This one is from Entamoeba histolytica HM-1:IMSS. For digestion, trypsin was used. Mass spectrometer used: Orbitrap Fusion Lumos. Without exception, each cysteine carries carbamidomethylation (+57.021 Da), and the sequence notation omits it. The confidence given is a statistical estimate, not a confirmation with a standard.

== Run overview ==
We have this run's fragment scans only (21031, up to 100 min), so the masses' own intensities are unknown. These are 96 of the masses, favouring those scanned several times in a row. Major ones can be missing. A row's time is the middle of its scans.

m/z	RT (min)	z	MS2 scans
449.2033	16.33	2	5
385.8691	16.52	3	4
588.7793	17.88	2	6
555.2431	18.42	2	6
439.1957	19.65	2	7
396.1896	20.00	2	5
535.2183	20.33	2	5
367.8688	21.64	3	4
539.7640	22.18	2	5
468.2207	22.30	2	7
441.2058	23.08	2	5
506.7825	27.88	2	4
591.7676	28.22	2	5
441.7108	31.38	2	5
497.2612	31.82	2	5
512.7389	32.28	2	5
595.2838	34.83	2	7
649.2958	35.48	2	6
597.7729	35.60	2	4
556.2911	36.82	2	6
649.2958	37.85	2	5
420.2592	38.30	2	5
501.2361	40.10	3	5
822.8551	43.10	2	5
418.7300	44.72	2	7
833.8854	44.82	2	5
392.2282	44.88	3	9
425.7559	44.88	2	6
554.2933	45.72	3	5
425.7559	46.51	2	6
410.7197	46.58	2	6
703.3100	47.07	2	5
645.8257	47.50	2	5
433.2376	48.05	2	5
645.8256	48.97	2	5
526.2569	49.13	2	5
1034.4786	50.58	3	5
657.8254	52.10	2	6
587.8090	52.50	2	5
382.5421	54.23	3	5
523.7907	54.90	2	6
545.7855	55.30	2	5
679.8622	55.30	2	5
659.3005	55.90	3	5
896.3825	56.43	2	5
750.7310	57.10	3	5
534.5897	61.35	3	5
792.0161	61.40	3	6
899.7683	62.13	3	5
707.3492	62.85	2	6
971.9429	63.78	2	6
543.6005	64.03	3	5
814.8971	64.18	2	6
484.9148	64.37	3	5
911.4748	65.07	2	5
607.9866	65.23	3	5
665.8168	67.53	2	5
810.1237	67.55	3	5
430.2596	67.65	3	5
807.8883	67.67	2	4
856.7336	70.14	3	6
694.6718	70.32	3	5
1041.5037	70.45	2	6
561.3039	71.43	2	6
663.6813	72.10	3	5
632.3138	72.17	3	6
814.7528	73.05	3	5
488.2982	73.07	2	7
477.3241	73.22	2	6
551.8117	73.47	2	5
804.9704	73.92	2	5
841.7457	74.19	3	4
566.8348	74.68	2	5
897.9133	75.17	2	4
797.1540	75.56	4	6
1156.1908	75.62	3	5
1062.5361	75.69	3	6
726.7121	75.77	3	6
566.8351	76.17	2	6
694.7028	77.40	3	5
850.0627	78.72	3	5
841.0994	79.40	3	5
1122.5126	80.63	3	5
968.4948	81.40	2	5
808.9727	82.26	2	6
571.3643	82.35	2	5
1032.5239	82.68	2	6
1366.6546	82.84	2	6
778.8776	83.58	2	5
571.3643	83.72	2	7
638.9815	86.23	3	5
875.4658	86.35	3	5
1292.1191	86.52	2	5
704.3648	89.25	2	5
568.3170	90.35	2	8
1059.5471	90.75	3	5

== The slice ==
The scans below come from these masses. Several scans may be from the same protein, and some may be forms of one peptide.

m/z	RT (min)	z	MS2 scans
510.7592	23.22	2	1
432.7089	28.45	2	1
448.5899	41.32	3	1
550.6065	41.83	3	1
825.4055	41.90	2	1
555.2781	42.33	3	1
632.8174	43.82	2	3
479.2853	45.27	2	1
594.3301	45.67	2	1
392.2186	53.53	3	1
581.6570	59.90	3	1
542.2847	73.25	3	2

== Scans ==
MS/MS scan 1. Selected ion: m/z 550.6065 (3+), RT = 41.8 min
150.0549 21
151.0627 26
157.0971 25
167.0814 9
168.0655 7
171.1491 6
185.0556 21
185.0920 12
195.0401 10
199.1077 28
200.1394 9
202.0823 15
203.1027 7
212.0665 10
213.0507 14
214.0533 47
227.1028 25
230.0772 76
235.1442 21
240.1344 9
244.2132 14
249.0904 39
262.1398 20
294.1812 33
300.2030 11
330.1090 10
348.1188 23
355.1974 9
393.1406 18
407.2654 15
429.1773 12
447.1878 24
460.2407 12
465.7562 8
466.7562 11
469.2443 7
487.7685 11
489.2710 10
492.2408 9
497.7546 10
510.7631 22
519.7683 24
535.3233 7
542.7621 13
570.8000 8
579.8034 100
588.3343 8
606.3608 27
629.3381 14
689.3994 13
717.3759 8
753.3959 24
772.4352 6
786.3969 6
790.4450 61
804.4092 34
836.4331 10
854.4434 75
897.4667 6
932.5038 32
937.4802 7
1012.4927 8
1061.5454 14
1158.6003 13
Sequences that fit:
  DNYVPEKSEVNIDK (99%)
Fragment annotation:
202.0823  a2
212.0665  b2-18
213.0507  b2-17
230.0772  b2
262.1398  y2
355.1974  internal PEK
393.1406  b3
466.7562  y8(2+)
489.2710  y4
570.8000  y10-18(2+)
579.8034  y10(2+)
588.3343  y5
629.3381  y11(2+)
717.3759  y6
786.3969  y7-18
804.4092  y7
932.5038  y8
1061.5454  y9
1158.6003  y10

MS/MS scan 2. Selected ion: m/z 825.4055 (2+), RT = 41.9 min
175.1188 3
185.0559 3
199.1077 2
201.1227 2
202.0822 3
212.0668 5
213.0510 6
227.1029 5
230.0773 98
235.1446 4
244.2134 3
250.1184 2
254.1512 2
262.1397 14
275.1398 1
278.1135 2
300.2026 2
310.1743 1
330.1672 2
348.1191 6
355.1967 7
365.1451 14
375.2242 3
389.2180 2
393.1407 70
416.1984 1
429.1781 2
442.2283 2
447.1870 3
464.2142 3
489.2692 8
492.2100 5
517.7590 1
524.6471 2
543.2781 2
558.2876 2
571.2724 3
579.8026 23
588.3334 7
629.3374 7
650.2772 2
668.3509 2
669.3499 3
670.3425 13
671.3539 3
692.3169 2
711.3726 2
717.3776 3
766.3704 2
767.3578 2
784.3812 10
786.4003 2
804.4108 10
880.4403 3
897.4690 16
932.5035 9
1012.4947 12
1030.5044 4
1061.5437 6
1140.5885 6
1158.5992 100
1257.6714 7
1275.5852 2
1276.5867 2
The same neutral mass as scan 1, at another charge and at about the same time. The peaks in common include that scan's y5, y6, y7, y8, y9, y10, y10(2+) and y11(2+).
Sequences that fit:
  DNYVPEKSEVNIDK (99%)
Fragment annotation:
199.1077  internal PE-28
202.0822  a2
212.0668  b2-18
213.0510  b2-17
227.1029  internal PE
230.0773  b2
250.1184  internal NY-28
262.1397  y2
278.1135  internal NY
355.1967  internal PEK
365.1451  a3
375.2242  y3
393.1407  b3
442.2283  internal PEKS
464.2142  a4
489.2692  y4
492.2100  b4
571.2724  internal PEKSE
579.8026  y10(2+)
588.3334  y5
629.3374  y11(2+)
670.3425  internal PEKSEV
717.3776  y6
786.4003  y7-18
804.4108  y7
932.5035  y8
1061.5437  y9
1140.5885  y10-18
1158.5992  y10
1257.6714  y11
1275.5852  b11
1276.5867  b11+i

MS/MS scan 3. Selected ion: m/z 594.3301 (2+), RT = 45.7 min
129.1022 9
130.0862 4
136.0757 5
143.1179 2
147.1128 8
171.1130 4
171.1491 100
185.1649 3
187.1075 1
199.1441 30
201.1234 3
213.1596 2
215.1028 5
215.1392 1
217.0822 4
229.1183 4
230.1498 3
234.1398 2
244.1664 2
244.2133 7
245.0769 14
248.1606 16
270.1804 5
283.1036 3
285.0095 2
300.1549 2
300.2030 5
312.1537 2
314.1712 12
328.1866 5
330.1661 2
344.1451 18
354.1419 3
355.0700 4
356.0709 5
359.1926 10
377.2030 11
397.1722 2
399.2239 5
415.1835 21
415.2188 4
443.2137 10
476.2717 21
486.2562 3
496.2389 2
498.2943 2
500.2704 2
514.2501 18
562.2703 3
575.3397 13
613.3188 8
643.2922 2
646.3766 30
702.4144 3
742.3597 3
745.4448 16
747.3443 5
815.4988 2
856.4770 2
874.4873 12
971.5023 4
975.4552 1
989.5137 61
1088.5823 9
Sequences that fit:
  VVDEVAVVETK (99%)
Fragment annotation:
129.1022  y1-18
130.0862  y1-17
143.1179  internal VA-28
147.1128  y1
171.1130  internal VA
171.1491  a2
187.1075  internal VD-28
199.1441  b2
201.1234  internal EV-28
215.1028  internal VD
217.0822  internal DE-28
229.1183  internal EV
230.1498  y2-18
245.0769  internal DE
248.1606  y2
270.1804  internal VAV
300.1549  internal EVA
312.1537  internal VET-18
314.1712  b3
328.1866  internal VVE
330.1661  internal VET
344.1451  internal VDE
359.1926  y3-18
377.2030  y3
399.2239  internal EVAV
415.1835  internal DEVA
415.2188  a4
443.2137  b4
476.2717  y4
486.2562  y9-18(2+)
575.3397  y5
613.3188  b6
646.3766  y6
745.4448  y7
856.4770  y8-18
874.4873  y8
971.5023  y9-18
989.5137  y9
1088.5823  y10

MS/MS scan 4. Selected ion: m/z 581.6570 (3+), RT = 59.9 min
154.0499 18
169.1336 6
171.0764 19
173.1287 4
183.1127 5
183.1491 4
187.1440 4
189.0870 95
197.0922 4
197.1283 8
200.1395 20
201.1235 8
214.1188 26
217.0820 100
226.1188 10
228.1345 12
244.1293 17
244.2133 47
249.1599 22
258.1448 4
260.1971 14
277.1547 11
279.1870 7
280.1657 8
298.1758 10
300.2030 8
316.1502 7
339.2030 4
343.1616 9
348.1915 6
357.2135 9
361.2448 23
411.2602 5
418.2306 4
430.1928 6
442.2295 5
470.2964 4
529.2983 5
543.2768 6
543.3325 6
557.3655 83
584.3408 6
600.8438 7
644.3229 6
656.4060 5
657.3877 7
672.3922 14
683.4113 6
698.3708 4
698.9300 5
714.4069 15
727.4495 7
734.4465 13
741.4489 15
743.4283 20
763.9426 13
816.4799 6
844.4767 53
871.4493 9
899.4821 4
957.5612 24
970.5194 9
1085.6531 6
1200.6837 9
Sequences that fit:
  SEVNIDKITADPVTLK (99%)
Fragment annotation:
169.1336  internal PV-28
173.1287  internal VT-28
183.1127  internal VT-18
189.0870  a2
197.1283  internal PV
200.1395  internal NI-28
201.1235  internal VT
214.1188  internal VN
217.0820  b2
228.1345  internal NI
244.1293  internal DK
260.1971  y2
279.1870  y5(2+)
280.1657  internal PVT-18
298.1758  internal PVT
316.1502  b3
343.1616  internal EVN
357.2135  internal IDK
361.2448  y3
411.2602  internal PVTL
430.1928  b4
442.2295  internal VNID
470.2964  internal IDKI
543.2768  b5
543.3325  y10(2+)
557.3655  y5
600.8438  y11(2+)
657.3877  y12(2+)
672.3922  y6
714.4069  y13(2+)
743.4283  y7
763.9426  y14(2+)
844.4767  y8
899.4821  b8
957.5612  y9
1085.6531  y10
1200.6837  y11

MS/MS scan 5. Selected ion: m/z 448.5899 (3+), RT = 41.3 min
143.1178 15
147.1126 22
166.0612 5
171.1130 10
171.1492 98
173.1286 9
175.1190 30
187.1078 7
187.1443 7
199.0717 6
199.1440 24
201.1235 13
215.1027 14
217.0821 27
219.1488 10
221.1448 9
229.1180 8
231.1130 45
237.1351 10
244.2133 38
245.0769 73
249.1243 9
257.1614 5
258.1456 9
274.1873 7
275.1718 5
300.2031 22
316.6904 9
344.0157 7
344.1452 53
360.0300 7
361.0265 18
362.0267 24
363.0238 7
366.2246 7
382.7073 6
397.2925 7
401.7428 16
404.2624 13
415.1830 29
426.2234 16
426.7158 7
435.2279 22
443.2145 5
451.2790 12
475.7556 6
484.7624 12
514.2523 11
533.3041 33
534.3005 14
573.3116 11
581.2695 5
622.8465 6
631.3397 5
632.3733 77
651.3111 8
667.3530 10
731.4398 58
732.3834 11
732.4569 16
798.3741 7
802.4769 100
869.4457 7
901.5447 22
Compared with scan 3, the neutral mass is about 156.10 Da heavier. Recurring here: scan 3's b2 and b4. Moved by the same mass: that scan's y2 to 404.2624 (y3 here), y3 to 533.3041 (y4 here), y4 to 632.3733 (y5 here), y5 to 731.4398 (y6 here), y6 to 802.4769 (y7 here).
Sequences that fit:
  VVDEVAVVETKR (99%)
Fragment annotation:
143.1178  internal VA-28
171.1130  internal VA
171.1492  a2
175.1190  y1
187.1078  internal VD-28
199.1440  b2
201.1235  internal EV-28
215.1027  internal VD
217.0821  internal DE-28
229.1180  internal EV
245.0769  internal DE
316.6904  y5(2+)
344.1452  internal VDE
366.2246  y6(2+)
401.7428  y7(2+)
404.2624  y3
415.1830  internal DEVA
443.2145  b4
451.2790  y8(2+)
533.3041  y4
573.3116  y10(2+)
622.8465  y11(2+)
632.3733  y5
731.4398  y6
802.4769  y7
901.5447  y8

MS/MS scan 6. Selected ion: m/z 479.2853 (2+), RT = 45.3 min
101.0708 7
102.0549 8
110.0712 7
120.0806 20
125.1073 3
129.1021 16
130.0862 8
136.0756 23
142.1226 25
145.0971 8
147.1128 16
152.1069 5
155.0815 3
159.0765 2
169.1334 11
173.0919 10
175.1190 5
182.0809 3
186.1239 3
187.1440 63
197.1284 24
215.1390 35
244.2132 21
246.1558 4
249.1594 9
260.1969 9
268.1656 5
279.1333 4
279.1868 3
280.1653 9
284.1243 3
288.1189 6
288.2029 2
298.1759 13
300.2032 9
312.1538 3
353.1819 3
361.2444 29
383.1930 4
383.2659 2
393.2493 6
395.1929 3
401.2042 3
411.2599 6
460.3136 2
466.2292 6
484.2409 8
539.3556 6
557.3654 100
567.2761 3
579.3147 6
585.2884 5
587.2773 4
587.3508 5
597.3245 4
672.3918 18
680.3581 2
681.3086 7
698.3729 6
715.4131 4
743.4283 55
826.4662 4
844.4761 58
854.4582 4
Relative to scan 4, the neutral mass is about 785.39 Da lighter. The peaks in common include scan 4's y2, y3, y5, y5(2+), y6, y7 and y8.
Sequences that fit:
  ITADPVTLK (99%)
Fragment annotation:
129.1021  y1-18
130.0862  y1-17
145.0971  internal TA-28
147.1128  y1
155.0815  internal TA-18
173.0919  internal TA
187.1440  a2
197.1284  b2-18
215.1390  b2
260.1969  y2
268.1656  b3-18
279.1868  y5(2+)
280.1653  internal PVT-18
284.1243  internal ADP
288.1189  internal TAD
298.1759  internal PVT
312.1538  internal DPV
361.2444  y3
383.1930  b4-18
401.2042  b4
411.2599  internal PVTL
460.3136  y4
539.3556  y5-18
557.3654  y5
579.3147  b6-18
597.3245  b6
672.3918  y6
680.3581  b7-18
698.3729  b7
743.4283  y7
826.4662  y8-18
844.4761  y8

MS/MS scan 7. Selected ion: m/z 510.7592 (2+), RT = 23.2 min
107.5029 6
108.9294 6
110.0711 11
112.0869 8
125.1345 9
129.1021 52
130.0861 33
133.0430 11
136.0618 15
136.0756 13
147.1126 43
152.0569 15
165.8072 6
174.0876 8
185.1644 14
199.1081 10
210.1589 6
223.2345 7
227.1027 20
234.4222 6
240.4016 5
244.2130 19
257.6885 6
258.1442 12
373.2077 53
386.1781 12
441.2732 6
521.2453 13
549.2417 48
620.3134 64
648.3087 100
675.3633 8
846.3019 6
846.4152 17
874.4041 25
Sequences that fit:
  RDNYVPEK (95%)
Fragment annotation:
112.0869  imm. R-17
129.1021  y1-18
130.0861  y1-17
136.0756  imm. Y
147.1126  y1
199.1081  internal PE-28
227.1027  internal PE
258.1442  y2-18
373.2077  y3
386.1781  b3
521.2453  a4
549.2417  b4
620.3134  a5
648.3087  b5
846.4152  a7
874.4041  b7

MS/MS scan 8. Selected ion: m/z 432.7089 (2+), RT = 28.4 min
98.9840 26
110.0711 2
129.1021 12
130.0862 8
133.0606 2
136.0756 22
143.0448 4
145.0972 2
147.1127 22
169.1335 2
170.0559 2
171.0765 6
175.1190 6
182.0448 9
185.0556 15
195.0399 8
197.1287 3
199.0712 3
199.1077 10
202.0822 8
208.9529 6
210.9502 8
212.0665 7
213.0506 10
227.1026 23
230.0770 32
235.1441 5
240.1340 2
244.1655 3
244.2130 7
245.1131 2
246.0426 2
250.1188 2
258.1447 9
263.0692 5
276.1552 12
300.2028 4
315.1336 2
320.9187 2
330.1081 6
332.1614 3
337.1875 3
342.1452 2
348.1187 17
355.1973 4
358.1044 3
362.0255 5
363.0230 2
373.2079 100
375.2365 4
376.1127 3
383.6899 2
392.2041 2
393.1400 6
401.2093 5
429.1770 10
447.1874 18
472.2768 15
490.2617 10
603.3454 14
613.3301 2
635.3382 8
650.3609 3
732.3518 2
Relative to scan 7, the neutral mass is about 156.10 Da lighter. Shared peaks include scan 7's y1 and y3. Shifted by that mass: that scan's b3 to 230.0770 (b2 here), b4 to 393.1400 (b3 here).
Sequences that fit:
  DNYVPEK (99%)
Fragment annotation:
129.1021  y1-18
130.0862  y1-17
136.0756  imm. Y
147.1127  y1
169.1335  internal VP-28
197.1287  internal VP
199.1077  internal PE-28
202.0822  a2
212.0665  b2-18
213.0506  b2-17
227.1026  internal PE
230.0770  b2
258.1447  y2-18
276.1552  y2
355.1973  y3-18
373.2079  y3
376.1127  b3-17
393.1400  b3
472.2768  y4
635.3382  y5
732.3518  y6-17

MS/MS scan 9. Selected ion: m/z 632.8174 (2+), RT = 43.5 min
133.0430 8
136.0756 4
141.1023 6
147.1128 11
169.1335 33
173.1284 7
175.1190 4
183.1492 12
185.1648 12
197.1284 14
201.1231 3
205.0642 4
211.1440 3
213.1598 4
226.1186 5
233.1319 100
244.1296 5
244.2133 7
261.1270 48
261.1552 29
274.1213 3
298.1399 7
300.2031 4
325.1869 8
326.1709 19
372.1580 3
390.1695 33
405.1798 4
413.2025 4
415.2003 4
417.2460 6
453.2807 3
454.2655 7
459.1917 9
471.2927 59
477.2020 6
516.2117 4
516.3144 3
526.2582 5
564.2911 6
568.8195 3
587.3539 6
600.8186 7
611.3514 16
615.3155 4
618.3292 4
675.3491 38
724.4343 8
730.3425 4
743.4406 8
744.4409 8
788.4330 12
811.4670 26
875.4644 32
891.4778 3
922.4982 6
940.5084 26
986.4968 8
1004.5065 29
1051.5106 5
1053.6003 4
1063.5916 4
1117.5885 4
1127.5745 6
Sequences that fit:
  M(+15.99)LESIGM(+15.99)PINK (99%)
Fragment annotation:
147.1128  y1
173.1284  internal SI-28
183.1492  internal PI-28
197.1284  b2-64
201.1231  internal SI
205.0642  internal GM(+15.99)
211.1440  internal PI
233.1319  a2
244.1296  y2-17
261.1270  b2
261.1552  y2
325.1869  internal PIN
326.1709  b3-64
372.1580  b3-18
390.1695  b3
405.1798  internal SIGM(+15.99)
413.2025  b4-64
415.2003  internal IGM(+15.99)P
453.2807  y4-18
454.2655  y4-17
459.1917  b4-18
471.2927  y4
477.2020  b4
600.8186  parent-64(2+)
611.3514  y6-64
618.3292  y5
675.3491  y6
724.4343  y7-64
730.3425  b7-64
788.4330  y7
811.4670  y8-64
875.4644  y8
940.5084  y9-64
986.4968  y9-18
1004.5065  y9
1053.6003  y10-64
1117.5885  y10

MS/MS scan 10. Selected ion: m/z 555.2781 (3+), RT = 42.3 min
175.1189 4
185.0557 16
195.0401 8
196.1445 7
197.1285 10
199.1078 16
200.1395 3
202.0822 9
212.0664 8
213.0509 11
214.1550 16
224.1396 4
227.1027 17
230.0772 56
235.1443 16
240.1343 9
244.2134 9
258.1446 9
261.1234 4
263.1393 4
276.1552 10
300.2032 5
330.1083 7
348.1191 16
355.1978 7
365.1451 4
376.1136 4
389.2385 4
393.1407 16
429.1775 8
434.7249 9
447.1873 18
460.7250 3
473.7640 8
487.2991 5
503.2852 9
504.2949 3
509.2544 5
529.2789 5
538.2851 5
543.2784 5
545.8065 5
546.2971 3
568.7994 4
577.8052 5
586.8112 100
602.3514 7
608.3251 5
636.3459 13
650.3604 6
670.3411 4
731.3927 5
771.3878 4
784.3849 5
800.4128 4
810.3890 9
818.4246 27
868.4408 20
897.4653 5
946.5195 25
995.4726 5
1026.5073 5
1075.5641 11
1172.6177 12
Against scan 8, the neutral mass is about 799.41 Da heavier. Shared peaks include scan 8's b2, b3 and y2. Shifted by that mass: scan 8's y1 to 946.5195 (y8 here), y3 to 1172.6177 (y10 here).
Sequences that fit:
  DNYVPEKSEVNIEK (99%)
Fragment annotation:
197.1285  internal VP
199.1078  internal PE-28
202.0822  a2
212.0664  b2-18
213.0509  b2-17
227.1027  internal PE
230.0772  b2
235.1443  internal YV-28
258.1446  y2-18
263.1393  internal YV
276.1552  y2
355.1978  internal PEK
365.1451  a3
376.1136  b3-17
389.2385  y3
393.1407  b3
473.7640  y8(2+)
503.2852  y4
529.2789  y9-18(2+)
538.2851  y9(2+)
577.8052  y10-18(2+)
586.8112  y10(2+)
602.3514  y5
636.3459  y11(2+)
670.3411  internal PEKSEV
731.3927  y6
800.4128  y7-18
818.4246  y7
946.5195  y8
1075.5641  y9
1172.6177  y10

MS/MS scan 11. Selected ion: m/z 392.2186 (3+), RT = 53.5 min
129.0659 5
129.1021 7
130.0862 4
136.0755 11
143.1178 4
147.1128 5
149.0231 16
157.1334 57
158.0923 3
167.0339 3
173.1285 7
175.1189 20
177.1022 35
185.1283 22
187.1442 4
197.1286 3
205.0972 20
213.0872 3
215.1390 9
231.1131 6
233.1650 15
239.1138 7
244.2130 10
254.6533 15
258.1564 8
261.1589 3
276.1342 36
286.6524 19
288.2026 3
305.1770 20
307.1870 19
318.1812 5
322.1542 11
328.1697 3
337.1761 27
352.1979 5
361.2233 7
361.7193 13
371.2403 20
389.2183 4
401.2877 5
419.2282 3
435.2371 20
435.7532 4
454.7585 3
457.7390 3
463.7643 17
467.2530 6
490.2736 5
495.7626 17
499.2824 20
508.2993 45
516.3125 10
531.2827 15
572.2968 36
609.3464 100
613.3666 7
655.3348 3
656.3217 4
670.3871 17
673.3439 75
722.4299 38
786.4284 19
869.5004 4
Sequences that fit:
  IAGFITHLM(+15.99)R (99%)
Fragment annotation:
157.1334  a2
158.0923  y1-17
175.1189  y1
185.1283  b2
254.6533  y4-64(2+)
258.1564  y2-64
276.1342  internal AGF
286.6524  y4(2+)
305.1770  y5-64(2+)
318.1812  internal GFI
322.1542  y2
328.1697  y5-18(2+)
337.1761  y5(2+)
352.1979  internal ITH
361.2233  a4
371.2403  y3-64
389.2183  b4
419.2282  internal GFIT
435.2371  y3
463.7643  y8-64(2+)
467.2530  y7(2+)
495.7626  y8(2+)
499.2824  y9-64(2+)
508.2993  y4-64
531.2827  y9(2+)
572.2968  y4
609.3464  y5-64
655.3348  y5-18
656.3217  y5-17
673.3439  y5
722.4299  y6-64
786.4284  y6
869.5004  y7-64
Probably mixed in: LGPDILR (2+), giving y2 288.2026, y3 401.2877, y4 516.3125, y5 613.3666, y6 670.3871

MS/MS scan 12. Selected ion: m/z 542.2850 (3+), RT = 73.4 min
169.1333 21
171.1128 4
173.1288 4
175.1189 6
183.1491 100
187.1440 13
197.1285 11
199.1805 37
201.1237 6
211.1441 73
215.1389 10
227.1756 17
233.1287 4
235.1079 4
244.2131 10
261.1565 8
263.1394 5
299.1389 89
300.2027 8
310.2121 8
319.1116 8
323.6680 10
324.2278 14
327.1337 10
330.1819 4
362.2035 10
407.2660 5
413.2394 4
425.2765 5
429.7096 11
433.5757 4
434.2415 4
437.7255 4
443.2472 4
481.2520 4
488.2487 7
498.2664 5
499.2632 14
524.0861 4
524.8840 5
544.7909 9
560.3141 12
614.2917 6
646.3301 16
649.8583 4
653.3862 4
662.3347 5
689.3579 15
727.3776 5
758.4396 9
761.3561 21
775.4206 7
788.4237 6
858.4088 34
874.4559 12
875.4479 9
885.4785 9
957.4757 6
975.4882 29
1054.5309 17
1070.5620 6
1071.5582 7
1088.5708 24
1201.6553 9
Sequences that fit:
  YYPLLTLDFHTNK (99%)
Fragment annotation:
261.1565  y2
299.1389  a2
323.6680  y5(2+)
324.2278  internal PLL
327.1337  b2
362.2035  y3
425.2765  internal PLLT
433.5757  y11(3+)
437.7255  y7(2+)
443.2472  internal LTLD
481.2520  y4-18
488.2487  y8(2+)
499.2632  y4
544.7909  y9(2+)
646.3301  y5
649.8583  y11(2+)
653.3862  internal PLLTLD
761.3561  y6
957.4757  y8-18
975.4882  y8
1070.5620  y9-18
1071.5582  y9-18+i
1088.5708  y9
1201.6553  y10

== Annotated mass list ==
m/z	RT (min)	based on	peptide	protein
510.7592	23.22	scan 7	RDNYVPEK	40S ribosomal protein S17, putative (C4M0Z2)
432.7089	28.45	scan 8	DNYVPEK	40S ribosomal protein S17, putative (C4M0Z2)
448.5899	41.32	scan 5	VVDEVAVVETKR	40S ribosomal protein S17, putative (C4M0Z2)
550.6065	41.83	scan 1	DNYVPEKSEVNIDK	40S ribosomal protein S17, putative (C4M0Z2)
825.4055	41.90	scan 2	DNYVPEKSEVNIDK	40S ribosomal protein S17, putative (C4M0Z2)
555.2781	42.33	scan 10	DNYVPEKSEVNIEK	a variant or close relative of 40S ribosomal protein S17, putative (C4M0Z2)
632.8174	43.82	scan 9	M(+15.99)LESIGM(+15.99)PINK	40S ribosomal protein S17, putative (C4M0Z2)
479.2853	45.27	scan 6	ITADPVTLK	40S ribosomal protein S17, putative (C4M0Z2)
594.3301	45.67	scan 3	VVDEVAVVETK	40S ribosomal protein S17, putative (C4M0Z2)
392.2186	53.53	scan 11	IAGFITHLM(+15.99)R	40S ribosomal protein S17, putative (C4M0Z2)
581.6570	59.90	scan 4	SEVNIDKITADPVTLK	40S ribosomal protein S17, putative (C4M0Z2)
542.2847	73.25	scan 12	YYPLLTLDFHTNK	40S ribosomal protein S17, putative (C4M0Z2)

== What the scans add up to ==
- Scans 1, 2, 3, 4, 5, 6, 7, 8, 9, 10, 11 and 12: 11 peptides of 40S ribosomal protein S17, putative (EHI_135060, C4M0Z2) or of its close relatives.